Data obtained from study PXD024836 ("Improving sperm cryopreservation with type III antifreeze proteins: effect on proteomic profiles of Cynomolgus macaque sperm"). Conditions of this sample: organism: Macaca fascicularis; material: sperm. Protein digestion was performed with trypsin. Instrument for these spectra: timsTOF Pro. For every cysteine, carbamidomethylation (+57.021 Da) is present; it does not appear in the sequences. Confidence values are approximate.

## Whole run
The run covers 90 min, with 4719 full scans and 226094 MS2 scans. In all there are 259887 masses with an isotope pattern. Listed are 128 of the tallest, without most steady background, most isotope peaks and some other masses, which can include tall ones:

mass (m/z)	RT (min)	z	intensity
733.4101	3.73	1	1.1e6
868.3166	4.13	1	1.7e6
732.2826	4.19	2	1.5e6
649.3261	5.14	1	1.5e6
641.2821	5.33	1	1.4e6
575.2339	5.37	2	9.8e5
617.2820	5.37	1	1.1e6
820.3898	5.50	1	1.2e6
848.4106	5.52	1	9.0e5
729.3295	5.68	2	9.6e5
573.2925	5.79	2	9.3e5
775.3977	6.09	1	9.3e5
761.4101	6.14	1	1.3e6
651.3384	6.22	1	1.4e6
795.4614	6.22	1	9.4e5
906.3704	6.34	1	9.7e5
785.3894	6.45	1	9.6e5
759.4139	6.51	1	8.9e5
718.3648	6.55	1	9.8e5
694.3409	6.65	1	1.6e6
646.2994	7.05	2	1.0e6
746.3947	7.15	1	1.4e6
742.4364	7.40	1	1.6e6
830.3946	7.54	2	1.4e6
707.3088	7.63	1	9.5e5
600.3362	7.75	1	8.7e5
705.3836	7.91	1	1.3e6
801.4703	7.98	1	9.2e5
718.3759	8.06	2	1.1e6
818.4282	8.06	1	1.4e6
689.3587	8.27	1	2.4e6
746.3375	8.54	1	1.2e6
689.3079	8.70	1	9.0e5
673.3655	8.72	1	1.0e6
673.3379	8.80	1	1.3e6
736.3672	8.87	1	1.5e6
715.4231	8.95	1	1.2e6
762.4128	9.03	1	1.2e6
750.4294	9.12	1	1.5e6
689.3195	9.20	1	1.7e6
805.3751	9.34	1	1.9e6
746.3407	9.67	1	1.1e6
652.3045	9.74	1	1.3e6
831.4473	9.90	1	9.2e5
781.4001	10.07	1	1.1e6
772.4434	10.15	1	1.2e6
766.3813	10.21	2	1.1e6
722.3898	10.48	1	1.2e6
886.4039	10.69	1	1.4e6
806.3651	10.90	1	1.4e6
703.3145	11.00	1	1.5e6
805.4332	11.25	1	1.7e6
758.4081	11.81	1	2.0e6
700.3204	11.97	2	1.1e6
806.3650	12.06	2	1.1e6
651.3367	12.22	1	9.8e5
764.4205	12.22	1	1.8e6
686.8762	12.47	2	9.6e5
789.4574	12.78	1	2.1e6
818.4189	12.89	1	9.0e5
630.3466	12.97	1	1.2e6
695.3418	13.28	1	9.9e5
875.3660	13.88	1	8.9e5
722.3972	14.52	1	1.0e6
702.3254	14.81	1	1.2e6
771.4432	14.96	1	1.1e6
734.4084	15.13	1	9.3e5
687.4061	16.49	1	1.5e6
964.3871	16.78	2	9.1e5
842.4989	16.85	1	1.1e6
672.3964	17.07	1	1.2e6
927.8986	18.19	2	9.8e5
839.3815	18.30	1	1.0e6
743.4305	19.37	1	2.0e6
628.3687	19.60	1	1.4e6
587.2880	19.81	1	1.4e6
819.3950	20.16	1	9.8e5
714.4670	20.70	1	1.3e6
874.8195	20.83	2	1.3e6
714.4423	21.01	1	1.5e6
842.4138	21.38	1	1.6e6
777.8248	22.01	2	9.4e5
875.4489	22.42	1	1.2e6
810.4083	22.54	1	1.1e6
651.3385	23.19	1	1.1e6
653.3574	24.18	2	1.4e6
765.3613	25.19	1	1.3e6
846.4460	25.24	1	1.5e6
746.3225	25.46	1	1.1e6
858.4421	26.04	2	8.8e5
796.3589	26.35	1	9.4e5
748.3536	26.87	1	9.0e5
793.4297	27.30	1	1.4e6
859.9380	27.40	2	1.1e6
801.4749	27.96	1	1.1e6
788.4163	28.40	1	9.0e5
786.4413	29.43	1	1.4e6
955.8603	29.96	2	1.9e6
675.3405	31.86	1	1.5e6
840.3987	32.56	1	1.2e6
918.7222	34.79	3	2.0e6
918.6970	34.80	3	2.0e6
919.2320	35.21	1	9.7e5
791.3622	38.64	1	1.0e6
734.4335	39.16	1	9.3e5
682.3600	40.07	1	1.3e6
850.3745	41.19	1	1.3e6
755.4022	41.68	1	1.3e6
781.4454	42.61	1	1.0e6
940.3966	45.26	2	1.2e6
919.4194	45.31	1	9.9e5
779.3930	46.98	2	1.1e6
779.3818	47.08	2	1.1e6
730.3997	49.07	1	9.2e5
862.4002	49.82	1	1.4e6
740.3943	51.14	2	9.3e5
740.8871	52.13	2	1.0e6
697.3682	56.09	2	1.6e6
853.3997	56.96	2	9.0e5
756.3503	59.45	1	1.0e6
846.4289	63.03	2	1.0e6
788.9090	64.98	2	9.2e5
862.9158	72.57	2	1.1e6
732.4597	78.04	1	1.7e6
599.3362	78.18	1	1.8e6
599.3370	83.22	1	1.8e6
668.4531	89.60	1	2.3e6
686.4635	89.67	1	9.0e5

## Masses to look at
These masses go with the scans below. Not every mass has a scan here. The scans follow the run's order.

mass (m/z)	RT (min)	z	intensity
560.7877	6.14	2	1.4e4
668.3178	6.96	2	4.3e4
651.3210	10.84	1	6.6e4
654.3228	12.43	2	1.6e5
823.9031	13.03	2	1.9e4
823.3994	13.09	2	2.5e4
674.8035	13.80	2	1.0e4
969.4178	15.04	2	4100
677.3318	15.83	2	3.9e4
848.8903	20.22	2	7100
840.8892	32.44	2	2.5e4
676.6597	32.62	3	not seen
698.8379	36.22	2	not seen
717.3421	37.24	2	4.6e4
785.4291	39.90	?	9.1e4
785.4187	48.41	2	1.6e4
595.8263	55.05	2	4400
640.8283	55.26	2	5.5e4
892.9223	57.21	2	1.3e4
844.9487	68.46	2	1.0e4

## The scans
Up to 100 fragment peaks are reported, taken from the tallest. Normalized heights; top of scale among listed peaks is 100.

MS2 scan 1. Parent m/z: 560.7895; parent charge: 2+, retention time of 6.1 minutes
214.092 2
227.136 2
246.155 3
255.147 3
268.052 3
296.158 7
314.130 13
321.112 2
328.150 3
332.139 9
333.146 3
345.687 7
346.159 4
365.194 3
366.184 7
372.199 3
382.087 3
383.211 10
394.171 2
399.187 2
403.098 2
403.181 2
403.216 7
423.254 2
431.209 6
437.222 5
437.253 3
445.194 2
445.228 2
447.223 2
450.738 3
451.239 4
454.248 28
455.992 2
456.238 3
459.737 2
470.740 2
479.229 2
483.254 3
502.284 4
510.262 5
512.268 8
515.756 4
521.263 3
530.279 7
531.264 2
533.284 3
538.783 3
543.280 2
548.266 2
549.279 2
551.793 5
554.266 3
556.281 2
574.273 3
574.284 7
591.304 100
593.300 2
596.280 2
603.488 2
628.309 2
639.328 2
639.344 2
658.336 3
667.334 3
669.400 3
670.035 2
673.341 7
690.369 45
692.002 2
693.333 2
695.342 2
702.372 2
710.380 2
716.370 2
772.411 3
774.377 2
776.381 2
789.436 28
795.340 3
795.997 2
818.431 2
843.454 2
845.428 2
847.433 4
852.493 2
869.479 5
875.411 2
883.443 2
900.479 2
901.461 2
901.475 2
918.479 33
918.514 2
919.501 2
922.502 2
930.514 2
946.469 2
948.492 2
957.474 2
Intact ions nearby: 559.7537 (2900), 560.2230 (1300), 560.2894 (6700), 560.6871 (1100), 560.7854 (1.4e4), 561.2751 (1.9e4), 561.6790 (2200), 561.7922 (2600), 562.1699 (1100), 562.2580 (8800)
Proposed peptide: TTEVVHAHAR 99%
Ion assignments: 591.304 [y5]; 690.369 [y6]; 918.479 [y8]; 789.436 [y7]; 454.248 [y4]; 314.130 [b3-H2O]; 383.211 [y3]; 332.139 [b3]; 512.268 [b5-H2O]; 296.158 [y5 2+]; 530.279 [b5]; 673.341 [y6-NH3]; 345.687 [y6 2+]; 574.284 [y5-NH3]; 366.184 [y3-NH3]; 403.216 [a4]; 431.209 [b4]; 437.222 [y4-NH3]; 551.793 [parent-H2O 2+]; 510.262 [y9 2+]; 346.159 [internal-HAH]; 847.433 [a8]; 502.284 [a5]; 451.239 [y8-NH3 2+]; 772.411 [y7-NH3]; 246.155 [y2]; 667.334 [b6]; 450.738 [y8-H2O 2+]; 875.411 [b8]; 946.469 [b9]; 445.228 [internal-VHAH]; 459.737 [y8 2+]; 901.461 [y8-NH3]; 900.479 [y8-H2O]

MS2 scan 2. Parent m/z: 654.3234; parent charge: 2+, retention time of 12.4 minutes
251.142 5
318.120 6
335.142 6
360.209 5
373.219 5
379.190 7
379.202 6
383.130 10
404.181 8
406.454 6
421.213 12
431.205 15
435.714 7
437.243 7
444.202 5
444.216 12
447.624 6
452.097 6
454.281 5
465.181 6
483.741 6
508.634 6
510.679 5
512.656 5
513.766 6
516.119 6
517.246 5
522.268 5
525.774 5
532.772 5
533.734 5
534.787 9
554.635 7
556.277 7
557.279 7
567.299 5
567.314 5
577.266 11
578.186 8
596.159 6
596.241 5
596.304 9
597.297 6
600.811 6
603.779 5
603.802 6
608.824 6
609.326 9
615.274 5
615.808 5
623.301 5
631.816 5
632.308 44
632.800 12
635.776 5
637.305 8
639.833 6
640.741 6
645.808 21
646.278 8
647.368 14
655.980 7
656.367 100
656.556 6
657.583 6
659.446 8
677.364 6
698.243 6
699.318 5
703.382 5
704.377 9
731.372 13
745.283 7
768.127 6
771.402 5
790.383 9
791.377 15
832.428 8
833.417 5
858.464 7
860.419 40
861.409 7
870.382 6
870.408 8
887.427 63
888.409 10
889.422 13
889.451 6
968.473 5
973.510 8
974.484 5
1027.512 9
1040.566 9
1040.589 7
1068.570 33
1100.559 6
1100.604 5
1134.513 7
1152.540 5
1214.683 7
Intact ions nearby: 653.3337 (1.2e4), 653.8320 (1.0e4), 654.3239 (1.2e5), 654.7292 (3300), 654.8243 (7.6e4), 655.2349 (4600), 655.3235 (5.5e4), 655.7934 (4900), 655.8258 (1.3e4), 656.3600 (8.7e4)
Proposed peptide: TYRPNVELCR 99%
Ion assignments: 887.427 [y7]; 632.308 [b5]; 860.419 [b7]; 645.808 [parent-NH3 2+]; 431.205 [y3-NH3]; 731.372 [b6]; 444.216 [y7 2+]; 421.213 [b3]; 577.266 [y4]; 790.383 [y6]; 973.510 [b8]; 870.408 [y7-NH3]; 404.181 [b3-NH3]; 435.714 [y7-NH3 2+]; 335.142 [y2]; 603.802 [y9 2+]; 513.766 [y8-NH3 2+]; 318.120 [y2-NH3]; 703.382 [a6]; 522.268 [y8 2+]; 615.274 [b5-NH3]

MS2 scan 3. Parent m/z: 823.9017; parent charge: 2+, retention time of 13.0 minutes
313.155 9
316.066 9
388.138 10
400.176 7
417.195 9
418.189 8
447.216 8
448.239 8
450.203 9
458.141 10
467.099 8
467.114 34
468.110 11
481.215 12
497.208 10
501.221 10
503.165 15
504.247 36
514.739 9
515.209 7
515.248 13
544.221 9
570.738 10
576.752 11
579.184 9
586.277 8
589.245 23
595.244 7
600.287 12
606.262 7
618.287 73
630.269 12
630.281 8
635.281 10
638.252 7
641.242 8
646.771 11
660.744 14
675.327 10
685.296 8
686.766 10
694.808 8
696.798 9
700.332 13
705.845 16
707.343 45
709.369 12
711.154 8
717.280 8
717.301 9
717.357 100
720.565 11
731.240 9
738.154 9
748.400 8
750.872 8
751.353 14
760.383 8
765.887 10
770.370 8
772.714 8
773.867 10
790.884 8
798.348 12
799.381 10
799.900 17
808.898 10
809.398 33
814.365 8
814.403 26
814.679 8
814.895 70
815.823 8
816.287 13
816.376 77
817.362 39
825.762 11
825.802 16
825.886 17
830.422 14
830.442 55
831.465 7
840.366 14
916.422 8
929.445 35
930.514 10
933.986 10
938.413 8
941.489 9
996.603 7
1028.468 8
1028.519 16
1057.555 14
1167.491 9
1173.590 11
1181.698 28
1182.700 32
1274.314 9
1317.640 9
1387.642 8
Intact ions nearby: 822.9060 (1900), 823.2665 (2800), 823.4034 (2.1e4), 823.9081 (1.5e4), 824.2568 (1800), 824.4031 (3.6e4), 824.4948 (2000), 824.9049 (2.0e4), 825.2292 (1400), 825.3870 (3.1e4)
Proposed peptide: ITDSGDQVIVNGSQGR at M+1 90%
Ion assignments: 717.357 [y7]; 816.376 [b8]; 618.287 [y6]; 814.895 [parent-NH3 2+]; 830.442 [y8]; 707.343 [y14-H2O 2+]; 504.247 [y5]; 929.445 [b9]; 814.403 [parent-H2O 2+]; 589.245 [b6]; 1028.519 [b10]; 1057.555 [y10]; 700.332 [y7-NH3]; 798.348 [b8-H2O]; 600.287 [y6-H2O]; 417.195 [b4]; 717.301 [b7]

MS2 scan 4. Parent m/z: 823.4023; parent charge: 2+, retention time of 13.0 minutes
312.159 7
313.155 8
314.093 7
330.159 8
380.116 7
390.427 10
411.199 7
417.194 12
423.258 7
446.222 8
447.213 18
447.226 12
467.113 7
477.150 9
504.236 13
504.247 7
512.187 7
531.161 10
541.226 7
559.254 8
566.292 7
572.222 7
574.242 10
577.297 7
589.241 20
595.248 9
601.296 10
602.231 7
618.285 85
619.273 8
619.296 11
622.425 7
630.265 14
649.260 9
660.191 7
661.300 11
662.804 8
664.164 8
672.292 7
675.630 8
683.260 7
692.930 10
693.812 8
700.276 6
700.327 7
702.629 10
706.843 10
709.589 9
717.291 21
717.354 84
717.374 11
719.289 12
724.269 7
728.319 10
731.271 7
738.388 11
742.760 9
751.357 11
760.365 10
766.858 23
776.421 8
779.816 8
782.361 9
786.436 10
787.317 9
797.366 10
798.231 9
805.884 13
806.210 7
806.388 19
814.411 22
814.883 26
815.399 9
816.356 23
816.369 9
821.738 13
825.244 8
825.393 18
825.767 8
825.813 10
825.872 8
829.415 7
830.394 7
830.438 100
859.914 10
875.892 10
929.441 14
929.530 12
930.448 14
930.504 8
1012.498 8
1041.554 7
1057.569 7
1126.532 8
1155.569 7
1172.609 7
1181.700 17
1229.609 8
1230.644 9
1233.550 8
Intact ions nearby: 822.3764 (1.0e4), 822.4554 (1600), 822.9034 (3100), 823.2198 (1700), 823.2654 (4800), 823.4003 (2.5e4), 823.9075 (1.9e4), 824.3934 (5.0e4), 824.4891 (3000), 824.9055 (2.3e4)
Proposed peptide: ITDSGDQVIVNGSQGR 99%
Ion assignments: 830.438 [y8]; 618.285 [y6]; 814.883 [parent-NH3 2+]; 766.858 [y15 2+]; 814.411 [parent-H2O 2+]; 717.291 [b7]; 589.241 [b6]; 930.448 [b9 isotope]; 929.441 [b9]; 929.530 [y9]; 447.226 [y4]; 417.194 [b4]; 717.374 [y7]; 816.369 [b8]; 330.159 [b3]; 1229.609 [y12]; 504.247 [y5]; 1172.609 [y11]; 1057.569 [y10]; 312.159 [b3-H2O]; 1155.569 [y11-NH3]; 700.327 [y7-NH3]; 700.276 [b7-NH3]

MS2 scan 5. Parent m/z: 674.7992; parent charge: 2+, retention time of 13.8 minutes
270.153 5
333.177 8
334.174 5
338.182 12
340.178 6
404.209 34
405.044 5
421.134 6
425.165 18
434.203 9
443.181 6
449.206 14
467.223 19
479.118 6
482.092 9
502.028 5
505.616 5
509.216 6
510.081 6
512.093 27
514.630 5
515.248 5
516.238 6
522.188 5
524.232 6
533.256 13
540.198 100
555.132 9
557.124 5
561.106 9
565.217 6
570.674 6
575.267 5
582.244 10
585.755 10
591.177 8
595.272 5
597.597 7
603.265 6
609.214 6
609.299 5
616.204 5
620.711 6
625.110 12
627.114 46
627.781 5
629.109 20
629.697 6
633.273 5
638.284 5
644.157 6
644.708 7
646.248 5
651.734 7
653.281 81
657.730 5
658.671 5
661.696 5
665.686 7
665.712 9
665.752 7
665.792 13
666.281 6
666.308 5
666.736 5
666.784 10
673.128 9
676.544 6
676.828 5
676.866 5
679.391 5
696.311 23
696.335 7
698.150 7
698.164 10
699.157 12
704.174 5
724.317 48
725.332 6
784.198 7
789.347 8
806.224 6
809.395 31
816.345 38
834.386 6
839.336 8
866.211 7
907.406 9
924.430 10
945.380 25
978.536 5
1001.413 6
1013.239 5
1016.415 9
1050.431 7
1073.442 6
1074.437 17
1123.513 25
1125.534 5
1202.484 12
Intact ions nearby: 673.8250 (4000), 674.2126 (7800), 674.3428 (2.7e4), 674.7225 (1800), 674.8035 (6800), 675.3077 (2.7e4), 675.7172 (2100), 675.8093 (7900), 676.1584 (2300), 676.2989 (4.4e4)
Proposed peptide: QD(-18.01)AQDLYEAGEK 85%; anything else 15%
Ion assignments: 540.198 [b5]; 653.281 [b6]; 816.345 [b7]; 404.209 [y4]; 809.395 [y7]; 945.380 [b8]; 1123.513 [y10]; 696.311 [y6]; 665.792 [parent-H2O 2+]; 533.256 [y5]; 1202.484 [b11]; 924.430 [y8]; 666.784 [parent-NH3 2+ isotope]; 1016.415 [b9]; 333.177 [y3]; 666.281 [parent-NH3 2+]; 1073.442 [b10]; 522.188 [b5-H2O]

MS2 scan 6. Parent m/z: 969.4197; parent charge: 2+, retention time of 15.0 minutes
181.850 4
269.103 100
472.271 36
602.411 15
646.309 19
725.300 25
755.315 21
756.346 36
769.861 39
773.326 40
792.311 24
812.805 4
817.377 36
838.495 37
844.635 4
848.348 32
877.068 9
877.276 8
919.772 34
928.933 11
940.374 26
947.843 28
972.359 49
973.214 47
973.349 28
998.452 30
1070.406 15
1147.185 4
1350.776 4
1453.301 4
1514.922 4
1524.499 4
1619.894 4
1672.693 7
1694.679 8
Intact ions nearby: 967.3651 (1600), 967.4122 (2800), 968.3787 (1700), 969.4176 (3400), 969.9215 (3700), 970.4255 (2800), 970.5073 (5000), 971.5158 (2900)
Proposed peptide: HMPTEESGAPQEGDDLPK 80%; anything else 20%
Ion assignments: 269.103 [b2]; 472.271 [y4]; 940.374 [b9]; 1694.679 [b16]

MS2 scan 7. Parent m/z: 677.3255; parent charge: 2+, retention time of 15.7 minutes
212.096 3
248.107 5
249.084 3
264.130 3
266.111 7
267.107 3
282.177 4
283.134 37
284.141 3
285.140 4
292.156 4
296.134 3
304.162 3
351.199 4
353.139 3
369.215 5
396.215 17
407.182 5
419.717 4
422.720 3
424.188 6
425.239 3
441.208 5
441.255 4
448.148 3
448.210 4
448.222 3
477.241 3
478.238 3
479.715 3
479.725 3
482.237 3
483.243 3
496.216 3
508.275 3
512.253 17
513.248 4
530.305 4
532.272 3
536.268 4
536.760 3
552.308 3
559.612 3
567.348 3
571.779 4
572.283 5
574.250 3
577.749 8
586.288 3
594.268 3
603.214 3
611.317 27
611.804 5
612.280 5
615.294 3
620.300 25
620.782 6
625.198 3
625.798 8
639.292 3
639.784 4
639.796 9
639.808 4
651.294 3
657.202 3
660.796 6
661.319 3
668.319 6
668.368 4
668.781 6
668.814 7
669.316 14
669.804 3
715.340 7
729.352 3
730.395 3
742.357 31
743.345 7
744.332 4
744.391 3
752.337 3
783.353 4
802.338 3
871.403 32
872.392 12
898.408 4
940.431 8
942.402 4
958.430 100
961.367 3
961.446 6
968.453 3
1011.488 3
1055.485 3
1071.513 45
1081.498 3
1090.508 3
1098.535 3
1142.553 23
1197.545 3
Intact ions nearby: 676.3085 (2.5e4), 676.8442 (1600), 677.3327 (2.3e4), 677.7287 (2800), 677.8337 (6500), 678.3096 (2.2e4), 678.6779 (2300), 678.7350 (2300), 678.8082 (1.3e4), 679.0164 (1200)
Proposed peptide: NPAISEMVAHER 99%
Ion assignments: 958.430 [y8]; 1071.513 [y9]; 283.134 [b3]; 871.403 [y7]; 742.357 [y6]; 611.317 [y5]; 620.300 [y11 2+]; 1142.553 [y10]; 512.253 [y4]; 396.215 [b4]; 940.431 [y8-H2O]; 715.340 [a7]; 743.345 [b7]; 668.814 [parent-NH3 2+]; 266.111 [b3-NH3]; 424.188 [y3-NH3]; 668.319 [parent-H2O 2+]; 572.283 [y10 2+ isotope]; 611.804 [y11-NH3 2+]; 441.208 [y3]; 571.779 [y10 2+]; 536.268 [y9 2+]; 282.177 [internal-PAI]; 479.725 [y8 2+]; 483.243 [b5]; 304.162 [y2]; 267.107 [internal-HE]

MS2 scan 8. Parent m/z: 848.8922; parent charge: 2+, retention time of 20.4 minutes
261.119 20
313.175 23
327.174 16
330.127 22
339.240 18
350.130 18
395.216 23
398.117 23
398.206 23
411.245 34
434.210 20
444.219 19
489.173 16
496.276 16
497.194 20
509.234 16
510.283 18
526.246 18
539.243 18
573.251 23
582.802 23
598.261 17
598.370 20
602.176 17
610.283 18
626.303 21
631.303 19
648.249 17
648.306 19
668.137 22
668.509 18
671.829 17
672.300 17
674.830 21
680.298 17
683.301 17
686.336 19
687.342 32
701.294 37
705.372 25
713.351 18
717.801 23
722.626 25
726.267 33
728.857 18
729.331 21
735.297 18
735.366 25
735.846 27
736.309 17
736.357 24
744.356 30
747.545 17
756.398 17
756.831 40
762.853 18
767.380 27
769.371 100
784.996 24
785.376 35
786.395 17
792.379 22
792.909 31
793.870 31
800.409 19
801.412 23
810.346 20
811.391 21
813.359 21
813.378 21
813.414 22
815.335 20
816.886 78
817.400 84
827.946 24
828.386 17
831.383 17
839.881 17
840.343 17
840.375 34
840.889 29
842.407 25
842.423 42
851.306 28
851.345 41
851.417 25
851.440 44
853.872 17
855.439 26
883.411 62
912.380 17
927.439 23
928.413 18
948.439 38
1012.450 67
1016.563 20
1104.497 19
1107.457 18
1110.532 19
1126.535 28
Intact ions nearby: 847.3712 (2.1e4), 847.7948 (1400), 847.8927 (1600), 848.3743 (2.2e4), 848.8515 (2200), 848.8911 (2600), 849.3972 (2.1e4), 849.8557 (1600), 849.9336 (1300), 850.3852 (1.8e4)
Proposed peptide: ALEEELENPM(+15.99)NVHR 90%
Ion assignments: 769.371 [y6]; 1012.450 [y8]; 883.411 [y7]; 756.831 [y12 2+]; 840.375 [parent-NH3 2+]; 411.245 [y3]; 705.372 [y6-CH4SO]; 813.378 [y13 2+]; 928.413 [b8]; 683.301 [y11-H2O 2+]; 839.881 [parent-H2O 2+]

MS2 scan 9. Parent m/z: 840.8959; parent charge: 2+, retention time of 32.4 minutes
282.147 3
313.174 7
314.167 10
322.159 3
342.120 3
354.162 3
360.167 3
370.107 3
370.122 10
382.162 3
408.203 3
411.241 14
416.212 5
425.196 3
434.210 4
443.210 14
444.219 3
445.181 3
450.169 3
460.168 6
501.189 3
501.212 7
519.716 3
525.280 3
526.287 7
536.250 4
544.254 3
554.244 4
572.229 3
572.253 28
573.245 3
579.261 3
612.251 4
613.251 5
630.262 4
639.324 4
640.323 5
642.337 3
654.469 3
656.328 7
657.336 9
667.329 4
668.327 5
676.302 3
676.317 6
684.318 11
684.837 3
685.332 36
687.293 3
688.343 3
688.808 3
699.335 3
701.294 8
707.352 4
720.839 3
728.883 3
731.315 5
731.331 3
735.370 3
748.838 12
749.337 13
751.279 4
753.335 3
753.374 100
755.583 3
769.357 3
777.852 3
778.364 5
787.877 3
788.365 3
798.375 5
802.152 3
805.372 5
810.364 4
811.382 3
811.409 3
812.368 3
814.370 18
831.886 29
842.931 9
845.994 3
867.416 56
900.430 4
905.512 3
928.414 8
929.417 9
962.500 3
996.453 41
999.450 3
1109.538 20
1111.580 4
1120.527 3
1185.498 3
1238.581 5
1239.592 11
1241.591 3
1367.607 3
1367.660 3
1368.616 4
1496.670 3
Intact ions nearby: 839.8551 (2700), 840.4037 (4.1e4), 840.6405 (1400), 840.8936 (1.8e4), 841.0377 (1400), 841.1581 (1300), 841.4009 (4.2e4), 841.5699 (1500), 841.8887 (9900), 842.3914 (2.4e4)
Against scan 8, this peptide measures about 15.99 Da lighter. Shared peaks include that scan's b8 and y3. Moved by the same mass, divided by the ion's charge: that scan's y6 to 753.374, y7 to 867.416, y8 to 996.453, y12 2+ to 748.838, y13 2+ to 805.372.
Proposed peptide: ALEEELENPMNVHR 99%
Ion assignments: 753.374 [y6]; 867.416 [y7]; 996.453 [y8]; 685.332 [b6]; 831.886 [parent-H2O 2+]; 572.253 [b5]; 1109.538 [y9]; 814.370 [b7]; 443.210 [b4]; 411.241 [y3]; 749.337 [y12 2+ isotope]; 748.838 [y12 2+]; 684.318 [y11 2+]; 314.167 [b3]; 657.336 [a6]; 929.417 [b8 isotope]; 928.414 [b8]; 656.328 [y5]; 501.212 [internal-LEEE]; 1238.581 [y10]; 805.372 [y13 2+]; 434.210 [y7 2+]; 1368.616 [y11 isotope]; 667.329 [b6-H2O]; 554.244 [b5-H2O]; 544.254 [a5]; 525.280 [y4]; 425.196 [b4-H2O]; 1367.607 [y11]; 1496.670 [y12]; 579.261 [internal-PMNVH]

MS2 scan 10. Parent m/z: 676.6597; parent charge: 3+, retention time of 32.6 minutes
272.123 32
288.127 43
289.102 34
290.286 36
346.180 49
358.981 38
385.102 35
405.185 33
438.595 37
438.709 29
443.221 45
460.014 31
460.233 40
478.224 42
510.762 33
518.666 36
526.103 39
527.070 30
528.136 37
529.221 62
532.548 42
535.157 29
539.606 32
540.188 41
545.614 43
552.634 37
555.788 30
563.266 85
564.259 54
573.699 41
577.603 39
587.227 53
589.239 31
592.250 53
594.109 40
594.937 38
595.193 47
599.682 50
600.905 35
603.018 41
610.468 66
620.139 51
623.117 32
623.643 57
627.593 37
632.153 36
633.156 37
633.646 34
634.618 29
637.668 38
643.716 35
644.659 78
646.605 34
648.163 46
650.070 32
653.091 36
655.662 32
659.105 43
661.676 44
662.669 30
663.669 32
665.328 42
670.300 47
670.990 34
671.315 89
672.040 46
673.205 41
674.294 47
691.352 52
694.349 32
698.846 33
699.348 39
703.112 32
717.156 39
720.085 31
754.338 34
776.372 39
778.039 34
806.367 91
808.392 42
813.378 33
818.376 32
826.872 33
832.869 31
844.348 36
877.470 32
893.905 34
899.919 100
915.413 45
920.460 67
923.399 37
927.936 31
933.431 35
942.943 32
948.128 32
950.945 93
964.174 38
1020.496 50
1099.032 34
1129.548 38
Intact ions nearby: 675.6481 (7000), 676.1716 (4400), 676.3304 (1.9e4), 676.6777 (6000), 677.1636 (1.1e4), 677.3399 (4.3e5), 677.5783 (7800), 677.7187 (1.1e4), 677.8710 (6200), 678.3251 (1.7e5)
Proposed peptide: KTFQEWTSTLDKDCIR 90%
Ion assignments: 899.919 [y14 2+]; 806.367 [y6]; 563.266 [y4]; 691.352 [y5]; 1020.496 [y8]; 346.180 [y5 2+]; 460.233 [y7 2+]; 670.990 [parent-NH3 3+]; 510.762 [y8 2+]

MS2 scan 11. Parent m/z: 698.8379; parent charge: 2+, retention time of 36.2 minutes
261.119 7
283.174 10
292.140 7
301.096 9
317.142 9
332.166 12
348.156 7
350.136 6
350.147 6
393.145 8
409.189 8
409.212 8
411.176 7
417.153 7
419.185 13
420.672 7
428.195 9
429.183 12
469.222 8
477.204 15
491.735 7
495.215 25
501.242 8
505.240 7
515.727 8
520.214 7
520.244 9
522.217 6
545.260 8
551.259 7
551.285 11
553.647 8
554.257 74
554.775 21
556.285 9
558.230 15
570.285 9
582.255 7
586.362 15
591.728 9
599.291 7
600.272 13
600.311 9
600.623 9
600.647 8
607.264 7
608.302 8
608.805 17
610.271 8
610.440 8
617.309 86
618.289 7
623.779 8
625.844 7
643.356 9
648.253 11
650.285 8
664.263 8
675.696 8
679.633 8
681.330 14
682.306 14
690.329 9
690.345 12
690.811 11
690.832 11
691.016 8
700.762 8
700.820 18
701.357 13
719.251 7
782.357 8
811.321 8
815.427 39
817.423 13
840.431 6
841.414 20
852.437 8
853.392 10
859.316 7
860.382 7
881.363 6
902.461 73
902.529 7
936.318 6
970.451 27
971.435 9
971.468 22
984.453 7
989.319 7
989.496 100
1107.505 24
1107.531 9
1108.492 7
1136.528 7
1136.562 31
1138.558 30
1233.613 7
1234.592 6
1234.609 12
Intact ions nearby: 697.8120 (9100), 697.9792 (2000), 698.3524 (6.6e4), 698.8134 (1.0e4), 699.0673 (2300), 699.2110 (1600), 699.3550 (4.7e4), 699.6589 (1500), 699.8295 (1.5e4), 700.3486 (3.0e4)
Proposed peptide: YPFSSGGDNAILR 99%
Ion assignments: 989.496 [y10]; 617.309 [y12 2+]; 554.257 [a5]; 902.461 [y9]; 815.427 [y8]; 1136.562 [y11]; 495.215 [b4]; 971.468 [y10-H2O]; 608.805 [y12-NH3 2+]; 477.204 [b4-H2O]; 586.362 [y5]; 690.832 [parent-NH3 2+ isotope]; 690.329 [parent-NH3 2+]; 811.321 [b8]; 608.302 [y12-H2O 2+]; 582.255 [b5]; 1233.613 [y12]; 261.119 [b2]

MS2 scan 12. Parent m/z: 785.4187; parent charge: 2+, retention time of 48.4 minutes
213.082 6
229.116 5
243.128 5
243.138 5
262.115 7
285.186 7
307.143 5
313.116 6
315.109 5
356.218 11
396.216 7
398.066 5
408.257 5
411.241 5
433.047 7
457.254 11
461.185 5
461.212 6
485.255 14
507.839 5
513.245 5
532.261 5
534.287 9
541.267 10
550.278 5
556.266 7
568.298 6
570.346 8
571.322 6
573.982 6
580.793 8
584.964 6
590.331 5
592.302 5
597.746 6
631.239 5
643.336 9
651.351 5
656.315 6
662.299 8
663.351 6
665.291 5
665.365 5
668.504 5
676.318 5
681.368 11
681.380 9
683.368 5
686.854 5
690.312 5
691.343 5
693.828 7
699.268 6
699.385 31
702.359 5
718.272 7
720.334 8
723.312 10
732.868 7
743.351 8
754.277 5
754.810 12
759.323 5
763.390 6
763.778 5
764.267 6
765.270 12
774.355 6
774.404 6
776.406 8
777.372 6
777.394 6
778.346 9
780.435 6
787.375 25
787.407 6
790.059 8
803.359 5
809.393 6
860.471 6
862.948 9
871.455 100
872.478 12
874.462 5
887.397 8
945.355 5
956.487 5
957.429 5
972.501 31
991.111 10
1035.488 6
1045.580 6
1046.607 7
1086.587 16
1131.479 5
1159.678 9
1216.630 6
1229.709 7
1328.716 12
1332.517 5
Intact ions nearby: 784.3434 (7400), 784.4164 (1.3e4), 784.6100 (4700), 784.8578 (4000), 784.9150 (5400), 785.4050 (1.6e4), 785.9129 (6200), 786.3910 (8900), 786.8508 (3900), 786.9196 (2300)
Proposed peptide: LELELTPQGTLAER 45%; LELEITPQGTLAER 45%
These differ only by I and L, which have the same mass.
Ion assignments (top candidate): 871.455 [y8]; 972.501 [y9]; 699.385 [b6]; 485.255 [b4]; 356.218 [b3]; 534.287 [y10-H2O 2+]; 681.380 [b6-H2O]; 774.404 [y7]

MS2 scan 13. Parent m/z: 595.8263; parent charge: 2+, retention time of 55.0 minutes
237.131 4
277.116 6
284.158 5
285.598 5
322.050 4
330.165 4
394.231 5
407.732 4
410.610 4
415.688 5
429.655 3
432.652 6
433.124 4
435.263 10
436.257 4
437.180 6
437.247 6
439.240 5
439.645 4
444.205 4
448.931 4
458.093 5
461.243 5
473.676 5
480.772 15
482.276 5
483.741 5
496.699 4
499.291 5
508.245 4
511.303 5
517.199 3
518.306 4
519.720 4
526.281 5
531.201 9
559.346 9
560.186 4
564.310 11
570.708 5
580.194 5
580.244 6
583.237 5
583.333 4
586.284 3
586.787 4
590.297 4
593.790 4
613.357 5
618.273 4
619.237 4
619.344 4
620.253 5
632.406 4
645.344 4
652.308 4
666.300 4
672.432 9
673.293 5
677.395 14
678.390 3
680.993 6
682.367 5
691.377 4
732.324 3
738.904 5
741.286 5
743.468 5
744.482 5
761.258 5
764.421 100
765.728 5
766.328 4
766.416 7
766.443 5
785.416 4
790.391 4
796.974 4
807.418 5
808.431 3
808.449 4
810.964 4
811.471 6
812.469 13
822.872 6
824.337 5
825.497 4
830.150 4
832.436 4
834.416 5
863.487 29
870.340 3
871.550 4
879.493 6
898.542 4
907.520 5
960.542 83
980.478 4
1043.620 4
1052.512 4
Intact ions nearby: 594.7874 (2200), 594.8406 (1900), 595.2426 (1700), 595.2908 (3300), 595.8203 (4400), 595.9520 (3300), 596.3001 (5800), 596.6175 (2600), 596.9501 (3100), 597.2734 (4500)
Proposed peptide: MVPVSIEFIR 99%
Ion assignments: 764.421 [y6]; 960.542 [y8]; 863.487 [y7]; 480.772 [y8 2+]; 677.395 [y5]; 564.310 [y4]; 435.263 [y3]; 526.281 [internal-PVSIE]; 284.158 [internal-PVS]; 330.165 [internal-SIE]

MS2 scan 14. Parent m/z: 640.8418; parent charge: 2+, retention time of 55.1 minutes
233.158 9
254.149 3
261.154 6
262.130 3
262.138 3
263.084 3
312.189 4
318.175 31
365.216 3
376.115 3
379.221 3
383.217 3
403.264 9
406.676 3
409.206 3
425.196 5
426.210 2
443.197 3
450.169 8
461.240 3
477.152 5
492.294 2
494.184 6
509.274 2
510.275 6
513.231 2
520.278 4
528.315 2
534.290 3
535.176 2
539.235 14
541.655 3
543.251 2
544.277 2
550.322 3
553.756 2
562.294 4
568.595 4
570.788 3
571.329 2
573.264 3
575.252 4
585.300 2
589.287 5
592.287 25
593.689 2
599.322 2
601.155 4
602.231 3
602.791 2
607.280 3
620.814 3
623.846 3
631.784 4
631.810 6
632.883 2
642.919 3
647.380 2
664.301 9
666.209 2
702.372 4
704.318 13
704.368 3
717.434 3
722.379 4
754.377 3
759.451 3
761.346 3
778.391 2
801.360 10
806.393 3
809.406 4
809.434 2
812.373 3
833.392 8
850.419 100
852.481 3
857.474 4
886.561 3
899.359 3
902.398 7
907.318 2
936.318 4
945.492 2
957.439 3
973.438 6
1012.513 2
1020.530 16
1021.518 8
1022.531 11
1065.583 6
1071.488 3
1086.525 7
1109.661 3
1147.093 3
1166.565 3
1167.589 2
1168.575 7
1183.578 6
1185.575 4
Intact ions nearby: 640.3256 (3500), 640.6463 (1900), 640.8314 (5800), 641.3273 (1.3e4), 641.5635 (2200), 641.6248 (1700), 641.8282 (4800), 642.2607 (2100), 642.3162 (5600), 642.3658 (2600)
Proposed peptide: IFGLPITNYDK 99%
Ion assignments: 850.419 [y7]; 318.175 [b3]; 1020.530 [y9]; 539.235 [y4]; 704.318 [internal-PITNYD]; 233.158 [a2]; 833.392 [y7-NH3]; 494.184 [internal-TNYD]; 261.154 [b2]; 589.287 [internal-PITNY]; 425.196 [y3]; 312.189 [internal-PIT]; 262.138 [y2]; 528.315 [b5]; 1167.589 [y10]; 945.492 [y8-H2O]

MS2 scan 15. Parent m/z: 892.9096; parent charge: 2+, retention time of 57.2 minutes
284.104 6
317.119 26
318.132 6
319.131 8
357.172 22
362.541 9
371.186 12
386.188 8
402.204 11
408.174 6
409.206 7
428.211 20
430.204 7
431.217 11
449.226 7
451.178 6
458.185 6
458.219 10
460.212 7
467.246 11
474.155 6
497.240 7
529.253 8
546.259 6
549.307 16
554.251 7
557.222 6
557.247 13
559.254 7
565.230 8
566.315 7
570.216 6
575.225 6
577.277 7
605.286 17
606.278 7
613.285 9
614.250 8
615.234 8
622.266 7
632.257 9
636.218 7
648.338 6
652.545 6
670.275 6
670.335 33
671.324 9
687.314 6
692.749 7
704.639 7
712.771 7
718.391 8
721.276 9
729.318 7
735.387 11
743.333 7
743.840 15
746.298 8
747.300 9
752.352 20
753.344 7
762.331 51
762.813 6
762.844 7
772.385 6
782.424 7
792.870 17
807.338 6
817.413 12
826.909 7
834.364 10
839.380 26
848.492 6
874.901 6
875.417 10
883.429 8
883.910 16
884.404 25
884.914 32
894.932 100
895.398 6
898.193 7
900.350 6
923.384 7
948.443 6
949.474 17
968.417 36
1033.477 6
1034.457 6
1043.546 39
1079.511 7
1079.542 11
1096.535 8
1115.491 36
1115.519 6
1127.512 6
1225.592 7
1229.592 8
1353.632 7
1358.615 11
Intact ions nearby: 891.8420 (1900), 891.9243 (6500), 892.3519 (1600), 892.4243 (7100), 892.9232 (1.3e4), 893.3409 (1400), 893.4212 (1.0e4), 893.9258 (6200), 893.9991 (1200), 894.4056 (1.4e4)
Proposed peptide: AEVQELFESFSADGQK 99%
Ion assignments: 1115.491 [y10]; 968.417 [y9]; 670.335 [b6]; 839.380 [y8]; 884.404 [parent-NH3 2+]; 357.172 [internal-EVQ]; 428.211 [b4]; 752.352 [y7]; 792.870 [y14 2+]; 605.286 [y6]; 883.910 [parent-H2O 2+]; 557.247 [b5]; 817.413 [b7]; 529.253 [a5]; 606.278 [y11-NH3 2+]; 743.333 [y13 2+]; 451.178 [internal-ESFS]; 1033.477 [b9]

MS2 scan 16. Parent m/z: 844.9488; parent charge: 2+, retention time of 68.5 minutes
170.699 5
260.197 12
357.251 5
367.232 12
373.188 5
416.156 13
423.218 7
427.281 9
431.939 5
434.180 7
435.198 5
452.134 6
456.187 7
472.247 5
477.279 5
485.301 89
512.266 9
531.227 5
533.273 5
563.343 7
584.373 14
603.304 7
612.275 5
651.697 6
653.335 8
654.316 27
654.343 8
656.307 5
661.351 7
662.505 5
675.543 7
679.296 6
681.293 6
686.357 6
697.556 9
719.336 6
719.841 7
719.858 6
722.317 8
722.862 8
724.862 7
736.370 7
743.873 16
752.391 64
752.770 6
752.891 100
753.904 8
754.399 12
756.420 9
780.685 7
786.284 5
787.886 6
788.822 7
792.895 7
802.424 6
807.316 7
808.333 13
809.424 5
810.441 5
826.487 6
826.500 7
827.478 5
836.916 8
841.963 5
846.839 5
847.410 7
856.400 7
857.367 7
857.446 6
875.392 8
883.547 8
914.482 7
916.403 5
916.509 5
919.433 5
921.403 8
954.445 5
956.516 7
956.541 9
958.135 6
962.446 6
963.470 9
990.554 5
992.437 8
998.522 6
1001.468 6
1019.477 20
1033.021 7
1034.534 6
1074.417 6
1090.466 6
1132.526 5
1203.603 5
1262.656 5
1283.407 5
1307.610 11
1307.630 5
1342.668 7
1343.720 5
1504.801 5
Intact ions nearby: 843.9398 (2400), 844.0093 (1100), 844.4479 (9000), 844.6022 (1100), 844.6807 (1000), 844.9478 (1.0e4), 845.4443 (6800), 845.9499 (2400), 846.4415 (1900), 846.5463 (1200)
Proposed peptide: unassigned

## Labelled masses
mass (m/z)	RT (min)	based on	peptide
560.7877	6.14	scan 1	TTEVVHAHAR
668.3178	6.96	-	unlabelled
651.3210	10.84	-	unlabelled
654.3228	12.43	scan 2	TYRPNVELCR
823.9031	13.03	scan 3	ITDSGDQVIVNGSQGR at M+1
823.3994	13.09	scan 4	ITDSGDQVIVNGSQGR
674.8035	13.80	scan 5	QD(-18.01)AQDLYEAGEK
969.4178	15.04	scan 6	HMPTEESGAPQEGDDLPK (uncertain)
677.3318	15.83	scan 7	NPAISEMVAHER
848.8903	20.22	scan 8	ALEEELENPM(+15.99)NVHR
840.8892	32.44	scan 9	ALEEELENPMNVHR
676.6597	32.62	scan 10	KTFQEWTSTLDKDCIR
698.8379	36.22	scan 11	YPFSSGGDNAILR
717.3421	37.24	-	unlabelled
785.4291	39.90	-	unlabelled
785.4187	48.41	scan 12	LELELTPQGTLAER (I or L uncertain)
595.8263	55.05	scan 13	MVPVSIEFIR
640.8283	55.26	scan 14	IFGLPITNYDK
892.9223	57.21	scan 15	AEVQELFESFSADGQK
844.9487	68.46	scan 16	unlabelled